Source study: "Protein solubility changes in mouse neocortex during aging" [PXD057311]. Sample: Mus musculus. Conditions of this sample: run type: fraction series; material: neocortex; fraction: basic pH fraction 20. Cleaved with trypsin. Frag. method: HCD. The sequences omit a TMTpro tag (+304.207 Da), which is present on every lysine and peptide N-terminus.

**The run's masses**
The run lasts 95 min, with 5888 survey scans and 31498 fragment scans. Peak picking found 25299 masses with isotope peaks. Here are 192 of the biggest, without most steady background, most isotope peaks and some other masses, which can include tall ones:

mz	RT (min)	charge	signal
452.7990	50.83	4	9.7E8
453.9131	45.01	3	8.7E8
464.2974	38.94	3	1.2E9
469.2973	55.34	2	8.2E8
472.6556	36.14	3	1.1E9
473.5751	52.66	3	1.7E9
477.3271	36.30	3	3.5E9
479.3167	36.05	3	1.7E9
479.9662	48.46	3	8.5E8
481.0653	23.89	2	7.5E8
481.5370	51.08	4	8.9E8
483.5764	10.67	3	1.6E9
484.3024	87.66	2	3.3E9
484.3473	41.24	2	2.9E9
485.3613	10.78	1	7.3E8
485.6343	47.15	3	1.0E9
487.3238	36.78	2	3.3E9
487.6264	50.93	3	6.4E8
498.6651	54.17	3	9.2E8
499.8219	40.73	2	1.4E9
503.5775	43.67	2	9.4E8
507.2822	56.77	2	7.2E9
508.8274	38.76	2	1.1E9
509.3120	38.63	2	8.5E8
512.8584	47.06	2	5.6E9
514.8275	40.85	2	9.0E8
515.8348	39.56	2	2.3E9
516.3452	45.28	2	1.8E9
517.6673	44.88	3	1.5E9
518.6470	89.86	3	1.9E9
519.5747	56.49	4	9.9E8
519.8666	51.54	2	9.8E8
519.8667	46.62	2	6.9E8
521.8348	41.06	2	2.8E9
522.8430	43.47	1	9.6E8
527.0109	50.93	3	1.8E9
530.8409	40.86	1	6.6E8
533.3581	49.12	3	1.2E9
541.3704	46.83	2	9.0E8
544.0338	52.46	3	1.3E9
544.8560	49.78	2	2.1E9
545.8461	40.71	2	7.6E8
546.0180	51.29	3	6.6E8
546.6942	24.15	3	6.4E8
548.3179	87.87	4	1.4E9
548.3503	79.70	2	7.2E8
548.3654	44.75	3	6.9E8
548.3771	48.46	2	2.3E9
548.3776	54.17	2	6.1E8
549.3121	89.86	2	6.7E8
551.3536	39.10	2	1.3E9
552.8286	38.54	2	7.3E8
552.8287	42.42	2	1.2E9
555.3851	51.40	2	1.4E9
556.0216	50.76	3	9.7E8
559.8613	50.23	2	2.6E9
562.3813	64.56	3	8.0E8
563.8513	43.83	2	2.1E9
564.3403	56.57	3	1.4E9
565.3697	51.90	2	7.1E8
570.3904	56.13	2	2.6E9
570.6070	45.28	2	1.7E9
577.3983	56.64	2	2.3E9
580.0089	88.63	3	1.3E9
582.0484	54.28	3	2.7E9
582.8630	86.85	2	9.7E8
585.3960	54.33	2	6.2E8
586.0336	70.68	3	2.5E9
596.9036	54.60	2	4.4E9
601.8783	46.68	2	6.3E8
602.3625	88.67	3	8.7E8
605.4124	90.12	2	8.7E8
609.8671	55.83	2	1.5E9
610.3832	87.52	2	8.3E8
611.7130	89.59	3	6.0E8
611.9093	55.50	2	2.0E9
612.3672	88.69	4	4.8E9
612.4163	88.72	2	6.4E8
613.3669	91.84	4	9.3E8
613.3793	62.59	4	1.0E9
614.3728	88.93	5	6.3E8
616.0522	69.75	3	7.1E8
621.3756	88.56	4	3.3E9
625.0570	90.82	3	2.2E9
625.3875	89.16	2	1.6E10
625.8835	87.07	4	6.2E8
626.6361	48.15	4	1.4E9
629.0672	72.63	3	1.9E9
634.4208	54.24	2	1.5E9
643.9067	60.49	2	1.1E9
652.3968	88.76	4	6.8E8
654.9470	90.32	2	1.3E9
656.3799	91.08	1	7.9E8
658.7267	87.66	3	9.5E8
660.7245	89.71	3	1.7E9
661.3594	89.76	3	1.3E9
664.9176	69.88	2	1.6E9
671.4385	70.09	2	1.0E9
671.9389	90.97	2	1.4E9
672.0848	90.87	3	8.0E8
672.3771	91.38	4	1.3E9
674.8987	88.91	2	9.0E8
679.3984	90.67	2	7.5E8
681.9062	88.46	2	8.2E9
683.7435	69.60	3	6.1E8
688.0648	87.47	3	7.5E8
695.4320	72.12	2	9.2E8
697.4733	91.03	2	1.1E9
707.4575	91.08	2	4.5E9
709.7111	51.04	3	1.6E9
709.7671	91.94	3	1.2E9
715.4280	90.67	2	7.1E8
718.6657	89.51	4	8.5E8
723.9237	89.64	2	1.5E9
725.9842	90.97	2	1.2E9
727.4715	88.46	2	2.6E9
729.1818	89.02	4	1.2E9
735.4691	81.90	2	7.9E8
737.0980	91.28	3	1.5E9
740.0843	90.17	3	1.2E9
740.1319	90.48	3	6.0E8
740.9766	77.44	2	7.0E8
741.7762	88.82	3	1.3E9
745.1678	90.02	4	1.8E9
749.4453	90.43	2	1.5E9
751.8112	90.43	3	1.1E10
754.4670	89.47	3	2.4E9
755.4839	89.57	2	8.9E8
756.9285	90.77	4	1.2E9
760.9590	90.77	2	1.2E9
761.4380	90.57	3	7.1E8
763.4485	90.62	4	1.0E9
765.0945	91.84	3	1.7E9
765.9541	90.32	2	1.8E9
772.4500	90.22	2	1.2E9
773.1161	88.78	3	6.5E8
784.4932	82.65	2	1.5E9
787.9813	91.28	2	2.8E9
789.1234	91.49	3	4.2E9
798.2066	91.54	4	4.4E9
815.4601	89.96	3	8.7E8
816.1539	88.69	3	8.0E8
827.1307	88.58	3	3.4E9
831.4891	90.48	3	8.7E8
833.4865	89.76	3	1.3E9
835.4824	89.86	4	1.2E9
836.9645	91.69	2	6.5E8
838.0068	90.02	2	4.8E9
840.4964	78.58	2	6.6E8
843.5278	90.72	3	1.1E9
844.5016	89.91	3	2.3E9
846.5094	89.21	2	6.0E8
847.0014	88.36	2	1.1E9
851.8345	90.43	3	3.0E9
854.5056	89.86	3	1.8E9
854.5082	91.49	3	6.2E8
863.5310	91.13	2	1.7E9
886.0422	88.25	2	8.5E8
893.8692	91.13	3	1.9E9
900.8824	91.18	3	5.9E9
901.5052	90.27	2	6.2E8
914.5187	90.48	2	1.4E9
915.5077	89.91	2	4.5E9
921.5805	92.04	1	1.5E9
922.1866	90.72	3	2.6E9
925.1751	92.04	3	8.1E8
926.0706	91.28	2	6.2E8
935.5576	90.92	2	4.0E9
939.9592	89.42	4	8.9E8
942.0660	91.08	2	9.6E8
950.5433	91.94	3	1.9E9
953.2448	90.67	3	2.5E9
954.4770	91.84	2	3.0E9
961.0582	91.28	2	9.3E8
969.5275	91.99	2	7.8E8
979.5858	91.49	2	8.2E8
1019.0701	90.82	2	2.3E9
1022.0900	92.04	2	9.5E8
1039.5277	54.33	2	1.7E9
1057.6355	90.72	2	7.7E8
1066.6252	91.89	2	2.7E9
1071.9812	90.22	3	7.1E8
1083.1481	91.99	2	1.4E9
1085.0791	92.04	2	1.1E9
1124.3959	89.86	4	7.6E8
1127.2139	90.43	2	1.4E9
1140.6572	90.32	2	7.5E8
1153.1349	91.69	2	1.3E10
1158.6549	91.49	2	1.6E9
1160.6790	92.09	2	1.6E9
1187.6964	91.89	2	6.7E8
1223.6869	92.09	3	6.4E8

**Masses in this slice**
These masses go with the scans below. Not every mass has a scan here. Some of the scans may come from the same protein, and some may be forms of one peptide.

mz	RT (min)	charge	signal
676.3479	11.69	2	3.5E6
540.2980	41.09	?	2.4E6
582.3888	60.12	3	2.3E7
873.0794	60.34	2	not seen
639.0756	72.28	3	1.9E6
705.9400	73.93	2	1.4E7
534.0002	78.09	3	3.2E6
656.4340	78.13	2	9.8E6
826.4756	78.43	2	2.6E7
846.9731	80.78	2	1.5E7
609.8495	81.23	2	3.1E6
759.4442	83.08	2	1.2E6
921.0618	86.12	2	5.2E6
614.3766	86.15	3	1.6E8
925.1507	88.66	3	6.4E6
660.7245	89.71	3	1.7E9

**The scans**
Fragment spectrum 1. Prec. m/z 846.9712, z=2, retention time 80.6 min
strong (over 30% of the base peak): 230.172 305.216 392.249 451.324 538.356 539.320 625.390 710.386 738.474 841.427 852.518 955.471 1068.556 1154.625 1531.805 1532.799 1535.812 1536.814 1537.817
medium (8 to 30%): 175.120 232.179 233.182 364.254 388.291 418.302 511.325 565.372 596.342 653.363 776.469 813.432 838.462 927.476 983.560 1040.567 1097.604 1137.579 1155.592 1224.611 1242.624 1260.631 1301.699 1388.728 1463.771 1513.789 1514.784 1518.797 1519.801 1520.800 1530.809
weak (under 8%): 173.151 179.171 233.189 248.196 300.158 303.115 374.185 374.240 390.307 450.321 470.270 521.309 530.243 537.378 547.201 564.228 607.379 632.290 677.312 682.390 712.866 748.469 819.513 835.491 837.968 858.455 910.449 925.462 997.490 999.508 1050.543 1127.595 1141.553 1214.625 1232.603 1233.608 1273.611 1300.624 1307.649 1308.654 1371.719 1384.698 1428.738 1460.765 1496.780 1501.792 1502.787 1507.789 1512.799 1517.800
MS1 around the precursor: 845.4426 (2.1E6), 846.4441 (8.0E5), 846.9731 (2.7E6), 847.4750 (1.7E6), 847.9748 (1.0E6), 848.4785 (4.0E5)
Best candidate: SFGGGMNLSSK [99%]
From: Mitochondrial-processing peptidase subunit beta (Pmpcb, Q9CXT8)
Peak labels: 955.47 is b7; 625.39 is y3; 392.25 is b1; 451.32 is y1; 538.36 is y2; 1068.56 is b8; 305.22 is tag ion; 710.39 is b5; 841.43 is b6; 1154.63 is y9; 852.52 is y5; 539.32 is b2; 738.47 is y4; 1040.57 is a8; 596.34 is b3; 1155.59 is b9; 1301.70 is y10; 511.33 is a2; 813.43 is a6; 653.36 is b4; 1097.60 is y8; 364.25 is a1; 1242.62 is b10; 927.48 is a7; 983.56 is y6; 838.46 is p-17(2+); 1224.61 is b10-18; 1137.58 is b9-18; 521.31 is b2-18; 837.97 is p-18(2+); 607.38 is y3-18; 835.49 is y5-17; 1127.60 is a9; 1214.63 is a10; 682.39 is a5; 1050.54 is b8-18; 303.12 is int(GMN)

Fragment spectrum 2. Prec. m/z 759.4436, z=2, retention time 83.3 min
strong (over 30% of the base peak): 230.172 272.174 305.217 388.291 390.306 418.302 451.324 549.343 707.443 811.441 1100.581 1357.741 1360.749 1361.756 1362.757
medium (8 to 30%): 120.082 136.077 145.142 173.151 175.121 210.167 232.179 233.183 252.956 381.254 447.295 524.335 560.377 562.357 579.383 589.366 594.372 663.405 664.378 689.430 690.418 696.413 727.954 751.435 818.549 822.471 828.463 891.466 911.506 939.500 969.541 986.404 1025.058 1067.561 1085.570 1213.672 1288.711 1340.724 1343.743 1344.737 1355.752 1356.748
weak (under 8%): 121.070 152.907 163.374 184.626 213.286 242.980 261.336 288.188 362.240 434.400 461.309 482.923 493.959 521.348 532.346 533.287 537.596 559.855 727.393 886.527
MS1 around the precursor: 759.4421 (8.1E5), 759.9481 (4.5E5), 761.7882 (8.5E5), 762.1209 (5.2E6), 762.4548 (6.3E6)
Best candidate: LMFDQQK [99%]
From: 1-phosphatidylinositol 4,5-bisphosphate phosphodiesterase gamma-2 (Plcg2, Q8CIH5)
Peak labels: 418.30 is b1; 811.44 is b4; 451.32 is y1; 305.22 is tag ion; 707.44 is y3; 549.34 is b2; 390.31 is a1; 1100.58 is y6; 1067.56 is b6; 939.50 is b5; 690.42 is y3-17; 579.38 is y2; 969.54 is y5; 822.47 is y4; 562.36 is y2-17; 696.41 is b3; 911.51 is a5; 689.43 is y3-18; 120.08 is Imm-F; 521.35 is a2

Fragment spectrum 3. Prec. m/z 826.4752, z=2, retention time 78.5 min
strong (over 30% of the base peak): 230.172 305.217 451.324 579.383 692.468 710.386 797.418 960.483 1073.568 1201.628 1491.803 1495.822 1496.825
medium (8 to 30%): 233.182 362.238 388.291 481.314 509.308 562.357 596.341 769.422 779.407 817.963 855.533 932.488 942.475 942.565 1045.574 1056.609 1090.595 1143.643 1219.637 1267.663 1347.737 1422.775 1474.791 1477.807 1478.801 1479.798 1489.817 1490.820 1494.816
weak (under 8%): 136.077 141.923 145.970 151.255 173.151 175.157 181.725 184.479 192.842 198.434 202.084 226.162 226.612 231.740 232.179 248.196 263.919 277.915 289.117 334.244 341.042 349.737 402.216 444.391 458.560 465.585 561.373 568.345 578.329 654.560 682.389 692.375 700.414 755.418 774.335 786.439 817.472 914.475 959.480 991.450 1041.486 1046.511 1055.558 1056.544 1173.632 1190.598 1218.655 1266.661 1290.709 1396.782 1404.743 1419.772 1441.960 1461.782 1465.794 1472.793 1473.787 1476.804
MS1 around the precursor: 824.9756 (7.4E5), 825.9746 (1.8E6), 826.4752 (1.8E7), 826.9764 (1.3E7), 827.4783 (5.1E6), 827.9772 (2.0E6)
Best candidate: GFSNSYLQK [99%]
From: cAMP and cAMP-inhibited cGMP 3',5'-cyclic phosphodiesterase 10A (Pde10a, Q8CA95)
Peak labels: 451.32 is y1; 960.48 is b6; 797.42 is b5; 1073.57 is b7; 692.47 is y3; 579.38 is y2; 1201.63 is b8; 710.39 is b4; 305.22 is tag ion; 509.31 is b2; 932.49 is a6; 362.24 is b1; 855.53 is y4; 481.31 is a2; 562.36 is y2-17; 596.34 is b3; 942.57 is y5; 769.42 is a5; 1045.57 is a7; 1056.61 is y6; 942.48 is b6-18; 1143.64 is y7; 779.41 is b5-18; 817.96 is p-17(2+); 682.39 is a4; 568.35 is a3; 136.08 is Imm-Y; 1290.71 is y8; 817.47 is p-18(2+); 1055.56 is b7-18; 1173.63 is a8; 561.37 is y2-18; 1056.54 is b7-17; 334.24 is a1; 692.38 is b4-18; 202.08 is int(SN); 289.12 is int(SNS); 578.33 is b3-18

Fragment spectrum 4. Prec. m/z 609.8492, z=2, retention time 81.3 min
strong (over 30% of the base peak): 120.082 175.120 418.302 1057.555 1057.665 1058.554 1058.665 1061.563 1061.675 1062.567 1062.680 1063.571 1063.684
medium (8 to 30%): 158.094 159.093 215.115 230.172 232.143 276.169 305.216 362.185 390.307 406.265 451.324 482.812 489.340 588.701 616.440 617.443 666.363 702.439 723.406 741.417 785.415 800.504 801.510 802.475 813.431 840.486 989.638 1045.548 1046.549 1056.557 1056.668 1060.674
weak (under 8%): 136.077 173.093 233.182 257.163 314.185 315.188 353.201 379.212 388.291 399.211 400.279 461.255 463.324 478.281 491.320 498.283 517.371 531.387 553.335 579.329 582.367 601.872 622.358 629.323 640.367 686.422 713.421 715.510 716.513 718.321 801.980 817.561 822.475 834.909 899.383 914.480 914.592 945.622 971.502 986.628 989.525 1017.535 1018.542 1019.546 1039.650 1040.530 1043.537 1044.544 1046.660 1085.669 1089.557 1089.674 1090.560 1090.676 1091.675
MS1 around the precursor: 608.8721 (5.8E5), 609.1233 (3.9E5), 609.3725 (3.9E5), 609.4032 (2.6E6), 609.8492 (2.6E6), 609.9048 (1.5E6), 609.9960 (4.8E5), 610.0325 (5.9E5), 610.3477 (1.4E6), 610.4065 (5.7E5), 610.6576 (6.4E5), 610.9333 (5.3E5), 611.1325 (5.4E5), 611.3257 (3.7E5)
Best candidate: TFSTVFGR [99%]
From: Lysine-specific demethylase 3B (Kdm3b, Q6ZPY7)
Peak labels: 175.12 is y1; 120.08 is Imm-F; 741.42 is b4; 158.09 is y1-17; 305.22 is tag ion; 362.19 is y3-17; 813.43 is y7; 840.49 is b5; 723.41 is b4-18; 232.14 is y2; 406.27 is b1; 215.12 is y2-17; 666.36 is y6; 640.37 is b3; 822.48 is b5-18; 379.21 is y3; 478.28 is y4; 622.36 is b3-18; 553.34 is b2; 579.33 is y5; 713.42 is a4; 461.26 is y4-17

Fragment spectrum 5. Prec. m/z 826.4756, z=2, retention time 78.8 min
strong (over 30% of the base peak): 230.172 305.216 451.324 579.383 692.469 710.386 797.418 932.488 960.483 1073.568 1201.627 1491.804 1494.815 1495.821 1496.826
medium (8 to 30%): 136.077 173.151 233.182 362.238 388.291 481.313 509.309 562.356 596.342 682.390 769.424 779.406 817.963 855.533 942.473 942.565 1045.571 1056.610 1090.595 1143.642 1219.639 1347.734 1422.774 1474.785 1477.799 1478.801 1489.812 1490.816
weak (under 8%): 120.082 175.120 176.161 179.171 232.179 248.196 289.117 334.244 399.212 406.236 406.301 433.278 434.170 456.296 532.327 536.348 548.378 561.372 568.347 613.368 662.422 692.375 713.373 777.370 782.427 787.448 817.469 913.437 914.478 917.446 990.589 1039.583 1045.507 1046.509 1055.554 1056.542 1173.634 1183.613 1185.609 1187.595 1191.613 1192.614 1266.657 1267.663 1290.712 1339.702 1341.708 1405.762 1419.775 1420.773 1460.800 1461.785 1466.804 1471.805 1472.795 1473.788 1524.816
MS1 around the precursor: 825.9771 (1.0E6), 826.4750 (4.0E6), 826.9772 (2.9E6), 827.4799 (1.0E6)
The same precursor as scan 3 and at about the same time. Shared peaks include that scan's y1, y2, y3, y4, y5, y6, y7 and y8.
Best candidate: GFSNSYLQK [99%]
From: cAMP and cAMP-inhibited cGMP 3',5'-cyclic phosphodiesterase 10A (Pde10a, Q8CA95)
Peak labels: 960.48 is b6; 451.32 is y1; 1073.57 is b7; 797.42 is b5; 579.38 is y2; 692.47 is y3; 710.39 is b4; 1201.63 is b8; 305.22 is tag ion; 932.49 is a6; 362.24 is b1; 855.53 is y4; 509.31 is b2; 596.34 is b3; 942.57 is y5; 942.47 is b6-18; 562.36 is y2-17; 1143.64 is y7; 481.31 is a2; 1045.57 is a7; 779.41 is b5-18; 769.42 is a5; 817.96 is p-17(2+); 1056.61 is y6; 682.39 is a4; 136.08 is Imm-Y; 561.37 is y2-18; 1173.63 is a8; 1290.71 is y8; 1056.54 is b7-17; 1039.58 is y6-17; 568.35 is a3; 120.08 is Imm-F; 334.24 is a1; 1183.61 is b8-18; 692.38 is b4-18; 289.12 is int(SNS); 817.47 is p-18(2+); 1055.55 is b7-18

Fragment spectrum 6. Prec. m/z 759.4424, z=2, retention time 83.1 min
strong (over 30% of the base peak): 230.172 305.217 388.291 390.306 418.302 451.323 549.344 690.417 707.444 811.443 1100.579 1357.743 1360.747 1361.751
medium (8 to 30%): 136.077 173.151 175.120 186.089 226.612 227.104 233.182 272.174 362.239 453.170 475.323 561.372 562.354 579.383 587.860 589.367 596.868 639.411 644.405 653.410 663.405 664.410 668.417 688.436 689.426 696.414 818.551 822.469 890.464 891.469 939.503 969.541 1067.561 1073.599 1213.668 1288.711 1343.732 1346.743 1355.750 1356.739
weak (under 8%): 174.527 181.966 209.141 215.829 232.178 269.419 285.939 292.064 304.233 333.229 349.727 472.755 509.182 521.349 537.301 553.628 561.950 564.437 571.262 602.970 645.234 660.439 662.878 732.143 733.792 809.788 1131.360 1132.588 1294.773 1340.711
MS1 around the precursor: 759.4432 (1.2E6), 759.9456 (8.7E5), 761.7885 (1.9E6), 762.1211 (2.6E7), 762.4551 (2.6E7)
Same precursor as scan 2 and at about the same time. Recurring here: that scan's b5, b6, y1, y2, y3, y4, y5 and y6.
Best candidate: LMFDQQK [99%]
From: 1-phosphatidylinositol 4,5-bisphosphate phosphodiesterase gamma-2 (Plcg2, Q8CIH5)
Peak labels: 418.30 is b1; 305.22 is tag ion; 451.32 is y1; 811.44 is b4; 707.44 is y3; 549.34 is b2; 1100.58 is y6; 690.42 is y3-17; 390.31 is a1; 822.47 is y4; 579.38 is y2; 939.50 is b5; 1067.56 is b6; 696.41 is b3; 969.54 is y5; 668.42 is a3; 562.35 is y2-17; 561.37 is y2-18; 521.35 is a2

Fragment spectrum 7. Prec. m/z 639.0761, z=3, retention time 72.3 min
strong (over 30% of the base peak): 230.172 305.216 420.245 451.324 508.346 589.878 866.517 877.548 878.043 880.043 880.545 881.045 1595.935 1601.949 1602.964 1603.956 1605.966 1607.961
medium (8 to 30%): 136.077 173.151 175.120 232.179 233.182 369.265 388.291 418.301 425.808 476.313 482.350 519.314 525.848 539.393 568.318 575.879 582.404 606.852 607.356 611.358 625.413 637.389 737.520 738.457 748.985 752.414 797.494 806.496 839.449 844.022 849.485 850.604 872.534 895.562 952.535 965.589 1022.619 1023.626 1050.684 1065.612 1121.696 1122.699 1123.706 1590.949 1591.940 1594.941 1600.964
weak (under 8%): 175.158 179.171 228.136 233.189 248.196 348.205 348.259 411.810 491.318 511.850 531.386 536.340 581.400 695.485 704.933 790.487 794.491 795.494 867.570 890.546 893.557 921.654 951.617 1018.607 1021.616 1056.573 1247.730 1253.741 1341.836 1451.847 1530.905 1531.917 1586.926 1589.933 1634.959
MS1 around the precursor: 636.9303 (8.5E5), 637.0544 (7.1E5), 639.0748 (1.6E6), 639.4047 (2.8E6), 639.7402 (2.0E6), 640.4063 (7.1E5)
Best candidate: KIILSDEGK [99%]
From: Transcriptional enhancer factor TEF-5 (Tead3, P70210) (or a close relative)
Peak labels: 508.35 is y2; 451.32 is y1; 305.22 is tag ion; 839.45 is y5; 482.35 is b3(2+); 952.54 is y6; 425.81 is b2(2+); 637.39 is y3; 369.27 is b1(2+); 1065.61 is y7; 737.52 is b1; 752.41 is y4; 582.40 is b5(2+); 850.60 is b2; 491.32 is y2-17

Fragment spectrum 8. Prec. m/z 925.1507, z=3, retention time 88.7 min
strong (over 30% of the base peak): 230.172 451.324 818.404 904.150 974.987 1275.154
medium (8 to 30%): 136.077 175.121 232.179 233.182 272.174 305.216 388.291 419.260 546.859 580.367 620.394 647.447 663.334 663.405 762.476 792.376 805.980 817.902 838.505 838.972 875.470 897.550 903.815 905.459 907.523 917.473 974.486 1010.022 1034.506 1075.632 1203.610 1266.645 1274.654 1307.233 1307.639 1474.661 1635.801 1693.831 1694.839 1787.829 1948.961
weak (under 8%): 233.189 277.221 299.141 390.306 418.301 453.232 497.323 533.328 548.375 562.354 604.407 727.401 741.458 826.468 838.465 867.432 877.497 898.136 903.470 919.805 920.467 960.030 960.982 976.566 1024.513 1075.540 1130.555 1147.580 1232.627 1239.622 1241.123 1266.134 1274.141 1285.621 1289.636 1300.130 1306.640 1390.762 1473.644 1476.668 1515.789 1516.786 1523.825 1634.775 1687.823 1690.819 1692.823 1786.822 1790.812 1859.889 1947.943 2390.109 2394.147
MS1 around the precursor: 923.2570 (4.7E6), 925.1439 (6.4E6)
Best candidate: NEDELELRESDVVDVM[Oxidation]EK [99%]
From: Sorbin and SH3 domain-containing protein 2 (Sorbs2, Q3UTJ2)
Peak labels: 974.99 is b14(2+)+i; 451.32 is y1; 818.40 is b11(2+)+i; 974.49 is b14(2+); 817.90 is b11(2+); 305.22 is tag ion; 762.48 is y4-64; 1034.51 is b6; 903.82 is p-64(3+); 663.33 is b3; 663.41 is y3-64; 580.37 is y2; 792.38 is b4; 905.46 is b5; 419.26 is b1; 1948.96 is b14+i; 826.47 is y4; 877.50 is y5-64; 1634.78 is b11; 1147.58 is b7; 1130.56 is b7-17; 562.35 is y2-18; 867.43 is b12(2+); 1947.94 is b14; 727.40 is y3; 976.57 is y6-64

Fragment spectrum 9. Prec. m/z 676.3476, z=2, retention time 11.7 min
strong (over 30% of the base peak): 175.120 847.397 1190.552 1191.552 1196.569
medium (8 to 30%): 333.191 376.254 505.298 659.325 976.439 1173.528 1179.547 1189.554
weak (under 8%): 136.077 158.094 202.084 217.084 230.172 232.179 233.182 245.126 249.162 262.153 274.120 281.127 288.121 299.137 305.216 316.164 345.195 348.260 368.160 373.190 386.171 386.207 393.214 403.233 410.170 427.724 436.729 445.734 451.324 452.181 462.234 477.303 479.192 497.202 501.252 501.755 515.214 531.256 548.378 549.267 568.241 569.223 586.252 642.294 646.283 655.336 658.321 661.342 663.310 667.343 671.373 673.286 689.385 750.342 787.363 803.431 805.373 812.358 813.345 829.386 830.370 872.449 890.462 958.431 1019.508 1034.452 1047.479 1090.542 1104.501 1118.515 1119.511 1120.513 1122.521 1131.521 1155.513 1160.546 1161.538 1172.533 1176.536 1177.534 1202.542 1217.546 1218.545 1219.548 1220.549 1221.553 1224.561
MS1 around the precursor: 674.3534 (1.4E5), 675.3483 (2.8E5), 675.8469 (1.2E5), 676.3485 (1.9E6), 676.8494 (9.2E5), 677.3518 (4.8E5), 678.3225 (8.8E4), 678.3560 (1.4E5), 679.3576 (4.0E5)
Best candidate: AEPSNSEASR [99%]
From: Rho GTPase-activating protein 32 (Arhgap32, Q811P8)
Peak labels: 847.40 is y8; 175.12 is y1; 505.30 is b2; 333.19 is y3; 376.25 is b1; 976.44 is y9; 158.09 is y1-17; 667.34 is p-18(2+); 830.37 is y8-17; 1019.51 is b7; 549.27 is y5; 245.13 is y2-17; 316.16 is y3-17; 386.17 is int(PSNS); 829.39 is y8-18; 689.39 is b4; 262.15 is y2; 586.25 is int(PSNSEA); 477.30 is a2; 803.43 is b5; 305.22 is tag ion; 515.21 is int(PSNSE); 646.28 is y6-17; 299.14 is int(PSN); 890.46 is b6; 1090.54 is b8; 348.26 is a1; 462.23 is y4; 750.34 is y7; 663.31 is y6; 281.13 is int(PSN-18); 958.43 is y9-18; 1160.55 is b9-17; 671.37 is b4-18; 288.12 is int(SEA); 872.45 is b6-18; 531.26 is y5-18

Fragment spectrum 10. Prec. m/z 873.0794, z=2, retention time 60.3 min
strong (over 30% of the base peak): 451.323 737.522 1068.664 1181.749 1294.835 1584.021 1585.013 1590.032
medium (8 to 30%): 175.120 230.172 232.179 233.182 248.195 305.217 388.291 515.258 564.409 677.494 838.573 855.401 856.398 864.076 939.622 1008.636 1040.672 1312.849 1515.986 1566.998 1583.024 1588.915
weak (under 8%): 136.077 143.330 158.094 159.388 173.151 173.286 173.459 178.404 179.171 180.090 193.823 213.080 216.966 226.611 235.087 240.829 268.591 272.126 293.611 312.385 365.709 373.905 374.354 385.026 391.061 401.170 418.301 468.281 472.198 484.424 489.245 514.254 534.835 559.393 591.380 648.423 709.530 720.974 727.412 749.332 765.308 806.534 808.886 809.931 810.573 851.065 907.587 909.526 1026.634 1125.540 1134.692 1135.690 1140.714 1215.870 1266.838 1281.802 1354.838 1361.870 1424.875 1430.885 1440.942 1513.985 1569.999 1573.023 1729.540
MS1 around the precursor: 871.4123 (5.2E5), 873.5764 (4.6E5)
Best candidate: KTTELIK [90%]; alternatively KTTEILK [10%]
From: 1-phosphatidylinositol 4,5-bisphosphate phosphodiesterase beta-1 (Plcb1, Q9Z1B3) (or a close relative)
Peak labels (first sequence): 451.32 is y1; 1181.75 is b5; 1068.66 is b4; 737.52 is b1; 1294.84 is b6; 305.22 is tag ion; 677.49 is y3; 1008.64 is y6; 564.41 is y2; 838.57 is b2; 864.08 is p-18(2+); 939.62 is b3; 1040.67 is a4; 907.59 is y5; 806.53 is y4; 810.57 is a2; 591.38 is b5(2+); 1266.84 is a6; 709.53 is a1; 534.84 is b4(2+)

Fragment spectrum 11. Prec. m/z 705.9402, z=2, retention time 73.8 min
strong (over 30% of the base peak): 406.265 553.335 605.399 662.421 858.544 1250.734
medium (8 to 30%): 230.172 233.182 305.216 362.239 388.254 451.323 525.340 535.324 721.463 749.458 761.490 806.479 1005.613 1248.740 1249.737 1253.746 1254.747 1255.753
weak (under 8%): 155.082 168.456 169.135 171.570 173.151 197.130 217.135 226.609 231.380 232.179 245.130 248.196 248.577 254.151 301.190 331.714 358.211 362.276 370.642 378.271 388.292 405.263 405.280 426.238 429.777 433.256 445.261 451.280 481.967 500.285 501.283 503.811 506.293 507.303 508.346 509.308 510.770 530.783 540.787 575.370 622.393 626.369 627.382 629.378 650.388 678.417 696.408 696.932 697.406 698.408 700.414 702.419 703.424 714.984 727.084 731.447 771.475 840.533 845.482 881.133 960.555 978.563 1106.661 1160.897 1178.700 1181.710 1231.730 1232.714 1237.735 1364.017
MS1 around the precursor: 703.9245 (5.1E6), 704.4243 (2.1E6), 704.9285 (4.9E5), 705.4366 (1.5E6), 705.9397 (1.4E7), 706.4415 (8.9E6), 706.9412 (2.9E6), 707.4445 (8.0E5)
Best candidate: TFPVGPGK [99%]
From: PH and SEC7 domain-containing protein 3 (Psd3, Q2PFD7)
Peak labels: 662.42 is y4; 858.54 is y6; 553.34 is b2; 406.27 is b1; 605.40 is y3; 749.46 is b4; 806.48 is b5; 525.34 is a2; 1005.61 is y7; 721.46 is a4; 535.32 is b2-18; 451.32 is y1; 761.49 is y5; 305.22 is tag ion; 650.39 is b3; 378.27 is a1; 508.35 is y2; 169.14 is int(PV-28); 155.08 is int(GP); 960.56 is b7; 622.39 is a3; 696.93 is p-18(2+); 245.13 is int(FP); 217.14 is int(FP-28); 331.71 is y4(2+); 254.15 is int(PVG); 731.45 is b4-18; 197.13 is int(PV); 429.78 is y6(2+)

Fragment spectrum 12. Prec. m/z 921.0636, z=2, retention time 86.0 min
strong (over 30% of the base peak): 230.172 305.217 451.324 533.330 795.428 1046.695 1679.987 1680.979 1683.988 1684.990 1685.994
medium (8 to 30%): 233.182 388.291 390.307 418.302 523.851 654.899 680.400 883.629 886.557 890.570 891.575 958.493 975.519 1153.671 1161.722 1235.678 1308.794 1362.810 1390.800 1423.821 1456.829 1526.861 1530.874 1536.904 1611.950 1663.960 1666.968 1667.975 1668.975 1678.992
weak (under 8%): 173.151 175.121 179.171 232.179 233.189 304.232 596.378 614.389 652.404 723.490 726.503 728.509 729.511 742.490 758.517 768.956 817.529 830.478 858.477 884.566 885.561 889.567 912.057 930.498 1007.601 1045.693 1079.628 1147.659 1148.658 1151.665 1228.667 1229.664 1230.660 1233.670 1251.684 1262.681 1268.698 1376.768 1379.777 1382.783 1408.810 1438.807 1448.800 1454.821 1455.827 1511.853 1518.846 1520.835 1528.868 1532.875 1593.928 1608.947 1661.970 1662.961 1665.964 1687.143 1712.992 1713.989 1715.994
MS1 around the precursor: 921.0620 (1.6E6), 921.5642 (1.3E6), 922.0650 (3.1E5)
Best candidate: LDFDYKK [99%]
From: Endophilin-A1 (Sh3gl2, Q62420) (or a close relative)
Peak labels: 795.43 is b4; 1046.70 is y3; 533.33 is b2; 305.22 is tag ion; 451.32 is y1; 418.30 is b1; 1308.79 is y5; 390.31 is a1; 1390.80 is b6; 883.63 is y2; 1423.82 is y6; 958.49 is b5; 1161.72 is y4; 654.90 is y5(2+); 680.40 is b3; 1362.81 is a6; 912.06 is p-18(2+); 930.50 is a5; 652.40 is a3; 858.48 is int(FDYK)

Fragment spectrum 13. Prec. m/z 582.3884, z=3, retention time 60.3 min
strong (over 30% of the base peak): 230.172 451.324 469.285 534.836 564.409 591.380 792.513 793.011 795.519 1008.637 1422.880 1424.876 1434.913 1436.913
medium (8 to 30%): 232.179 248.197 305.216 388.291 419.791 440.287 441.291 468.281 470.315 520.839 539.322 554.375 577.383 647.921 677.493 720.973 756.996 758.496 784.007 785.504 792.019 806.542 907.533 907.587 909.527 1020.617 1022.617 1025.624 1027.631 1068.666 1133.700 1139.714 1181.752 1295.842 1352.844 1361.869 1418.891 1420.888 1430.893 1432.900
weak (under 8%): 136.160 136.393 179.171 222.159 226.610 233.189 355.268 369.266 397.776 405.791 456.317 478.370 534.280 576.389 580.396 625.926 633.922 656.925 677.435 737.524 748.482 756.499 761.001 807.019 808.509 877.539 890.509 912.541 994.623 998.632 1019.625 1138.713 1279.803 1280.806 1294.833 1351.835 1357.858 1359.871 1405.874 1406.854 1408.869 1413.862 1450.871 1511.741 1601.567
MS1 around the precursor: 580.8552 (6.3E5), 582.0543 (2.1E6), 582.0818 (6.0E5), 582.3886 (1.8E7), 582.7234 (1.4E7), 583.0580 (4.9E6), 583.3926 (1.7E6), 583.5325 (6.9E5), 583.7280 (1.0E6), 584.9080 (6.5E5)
Same neutral mass as scan 10, at another charge and at about the same time. Recurring here: scan 10's b5(2+), b6, y1, y2, y3, y4, y5 and y6.
Best candidate: KTTELIK [90%]; alternatively KTTEILK [10%]
From: 1-phosphatidylinositol 4,5-bisphosphate phosphodiesterase beta-1 (Plcb1, Q9Z1B3) (or a close relative)
Peak labels (first sequence): 451.32 is y1; 591.38 is b5(2+); 534.84 is b4(2+); 564.41 is y2; 1008.64 is y6; 647.92 is b6(2+); 677.49 is y3; 305.22 is tag ion; 1068.67 is b4; 470.32 is b3(2+); 419.79 is b2(2+); 907.59 is y5; 806.54 is y4; 1181.75 is b5; 1295.84 is b6+i; 737.52 is b1; 369.27 is b1(2+); 1294.83 is b6; 576.39 is p-18(3+)

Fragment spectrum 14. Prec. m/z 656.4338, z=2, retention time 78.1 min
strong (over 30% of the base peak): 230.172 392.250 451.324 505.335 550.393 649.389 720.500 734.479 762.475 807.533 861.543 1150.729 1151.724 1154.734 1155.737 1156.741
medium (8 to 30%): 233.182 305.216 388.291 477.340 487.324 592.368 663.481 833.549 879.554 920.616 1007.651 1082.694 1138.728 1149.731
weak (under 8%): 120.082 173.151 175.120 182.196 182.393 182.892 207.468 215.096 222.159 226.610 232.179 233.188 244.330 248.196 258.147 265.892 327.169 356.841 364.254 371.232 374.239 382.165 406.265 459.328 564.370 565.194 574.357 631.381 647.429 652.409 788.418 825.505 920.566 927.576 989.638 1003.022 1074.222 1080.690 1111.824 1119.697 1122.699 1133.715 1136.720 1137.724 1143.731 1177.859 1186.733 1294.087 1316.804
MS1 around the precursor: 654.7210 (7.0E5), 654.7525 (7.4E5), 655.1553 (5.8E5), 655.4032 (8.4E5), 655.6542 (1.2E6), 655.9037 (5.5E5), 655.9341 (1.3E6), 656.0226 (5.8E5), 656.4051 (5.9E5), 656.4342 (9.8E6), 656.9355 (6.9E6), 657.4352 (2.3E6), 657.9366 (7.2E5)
Best candidate: SISGLVK [99%]
From: Katanin p80 WD40 repeat-containing subunit B1 (Katnb1, Q8BG40)
Peak labels: 451.32 is y1; 762.48 is b5; 861.54 is b6; 392.25 is b1; 649.39 is b4; 550.39 is y2; 807.53 is y5; 734.48 is a5; 505.34 is b2; 720.50 is y4; 592.37 is b3; 305.22 is tag ion; 920.62 is y6; 663.48 is y3; 833.55 is a6; 477.34 is a2; 487.32 is b2-18; 364.25 is a1; 574.36 is b3-18; 631.38 is b4-18; 564.37 is a3; 647.43 is p-18(2+); 371.23 is int(ISGL); 258.15 is int(ISG)

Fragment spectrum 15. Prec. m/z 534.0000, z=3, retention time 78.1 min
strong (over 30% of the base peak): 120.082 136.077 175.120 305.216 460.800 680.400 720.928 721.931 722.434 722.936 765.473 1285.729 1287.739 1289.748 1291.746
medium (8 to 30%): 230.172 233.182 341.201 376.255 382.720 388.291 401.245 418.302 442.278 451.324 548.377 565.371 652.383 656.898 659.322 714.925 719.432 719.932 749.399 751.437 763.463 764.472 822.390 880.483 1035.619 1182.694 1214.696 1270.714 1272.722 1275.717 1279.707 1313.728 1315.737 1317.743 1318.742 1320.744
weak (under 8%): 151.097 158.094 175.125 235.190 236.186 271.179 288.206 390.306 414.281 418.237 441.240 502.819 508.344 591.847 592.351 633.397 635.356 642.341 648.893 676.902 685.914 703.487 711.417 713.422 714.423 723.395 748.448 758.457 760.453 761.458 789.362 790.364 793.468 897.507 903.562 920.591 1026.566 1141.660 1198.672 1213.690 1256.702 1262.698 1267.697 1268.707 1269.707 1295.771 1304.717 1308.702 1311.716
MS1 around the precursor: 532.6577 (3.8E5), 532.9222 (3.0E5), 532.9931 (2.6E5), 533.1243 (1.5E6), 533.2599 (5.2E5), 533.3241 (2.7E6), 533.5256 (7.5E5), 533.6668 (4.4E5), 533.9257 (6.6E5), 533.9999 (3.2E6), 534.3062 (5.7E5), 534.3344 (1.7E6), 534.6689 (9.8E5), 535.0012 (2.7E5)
Best candidate: LFDAEKIR [99%]
From: Transcription elongation factor SPT5 (Supt5h, O55201)
Peak labels: 175.12 is y1; 680.40 is b3; 460.80 is y5(2+); 305.22 is tag ion; 120.08 is Imm-F; 418.30 is b1; 1182.69 is y7; 656.90 is b6(2+); 1035.62 is y6; 751.44 is b4; 565.37 is b2; 880.48 is b5; 920.59 is y5; 271.18 is y2-17; 288.21 is y2; 1295.77 is b6-17; 158.09 is y1-17; 390.31 is a1; 703.49 is y3-17; 903.56 is y5-17; 633.40 is int(AEK); 591.85 is y7(2+)

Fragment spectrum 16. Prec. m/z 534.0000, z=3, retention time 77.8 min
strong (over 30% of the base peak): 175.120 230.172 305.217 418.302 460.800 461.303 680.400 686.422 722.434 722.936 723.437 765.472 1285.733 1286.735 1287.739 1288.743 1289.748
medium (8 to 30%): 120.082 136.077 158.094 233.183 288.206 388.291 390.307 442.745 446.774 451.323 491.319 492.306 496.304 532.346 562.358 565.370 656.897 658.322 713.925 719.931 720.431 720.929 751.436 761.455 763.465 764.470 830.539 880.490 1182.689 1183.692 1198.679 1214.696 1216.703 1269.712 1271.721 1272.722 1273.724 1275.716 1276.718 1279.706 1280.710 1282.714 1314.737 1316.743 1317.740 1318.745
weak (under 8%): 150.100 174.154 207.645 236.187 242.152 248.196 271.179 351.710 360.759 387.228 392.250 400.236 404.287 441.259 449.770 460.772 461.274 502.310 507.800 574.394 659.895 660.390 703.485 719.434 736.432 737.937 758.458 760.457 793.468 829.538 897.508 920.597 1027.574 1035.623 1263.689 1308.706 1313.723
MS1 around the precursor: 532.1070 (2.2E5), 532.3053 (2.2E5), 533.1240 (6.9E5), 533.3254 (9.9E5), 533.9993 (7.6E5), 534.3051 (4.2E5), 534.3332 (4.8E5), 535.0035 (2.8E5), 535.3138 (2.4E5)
Same precursor as scan 15 and at about the same time. Shared peaks include scan 15's b4, b6(2+), y1, y2, y5, y5(2+), y6 and y7.
Best candidate: LFDAEKIR [99%]
From: Transcription elongation factor SPT5 (Supt5h, O55201)
Peak labels: 723.44 is a4; 175.12 is y1; 680.40 is b3; 461.30 is y5(2+)+i; 460.80 is y5(2+); 305.22 is tag ion; 418.30 is b1; 120.08 is Imm-F; 1183.69 is y7+i; 656.90 is b6(2+); 1182.69 is y7; 158.09 is y1-17; 390.31 is a1; 751.44 is b4; 288.21 is y2; 565.37 is b2; 920.60 is y5; 1035.62 is y6; 360.76 is y3(2+); 703.49 is y3-17; 271.18 is y2-17

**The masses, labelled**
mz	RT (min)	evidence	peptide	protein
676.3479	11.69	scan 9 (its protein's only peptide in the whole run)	AEPSNSEASR	Arhgap32 (rests on one peptide)
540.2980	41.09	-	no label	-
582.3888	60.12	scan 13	KTTELIK	Plcb1 (or a close relative)
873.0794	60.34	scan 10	KTTELIK	Plcb1 (or a close relative)
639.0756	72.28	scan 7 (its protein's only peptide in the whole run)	KIILSDEGK	Tead3 (or a close relative) (rests on one peptide)
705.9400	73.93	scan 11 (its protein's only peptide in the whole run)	TFPVGPGK	Psd3 (rests on one peptide)
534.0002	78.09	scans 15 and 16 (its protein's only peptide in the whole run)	LFDAEKIR	Supt5h (rests on one peptide)
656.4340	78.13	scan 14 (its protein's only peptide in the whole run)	SISGLVK	Katnb1 (rests on one peptide)
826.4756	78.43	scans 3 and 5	GFSNSYLQK	Pde10a
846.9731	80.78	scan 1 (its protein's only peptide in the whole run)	SFGGGMNLSSK	Pmpcb (rests on one peptide)
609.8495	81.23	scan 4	TFSTVFGR	Kdm3b
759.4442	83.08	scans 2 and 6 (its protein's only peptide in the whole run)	LMFDQQK	Plcg2 (rests on one peptide)
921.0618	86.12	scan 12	LDFDYKK	Sh3gl2 (or a close relative)
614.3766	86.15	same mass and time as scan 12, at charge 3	LDFDYKK	Sh3gl2 (or a close relative)
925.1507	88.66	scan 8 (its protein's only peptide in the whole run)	NEDELELRESDVVDVM[Oxidation]EK	Sorbs2 (rests on one peptide)
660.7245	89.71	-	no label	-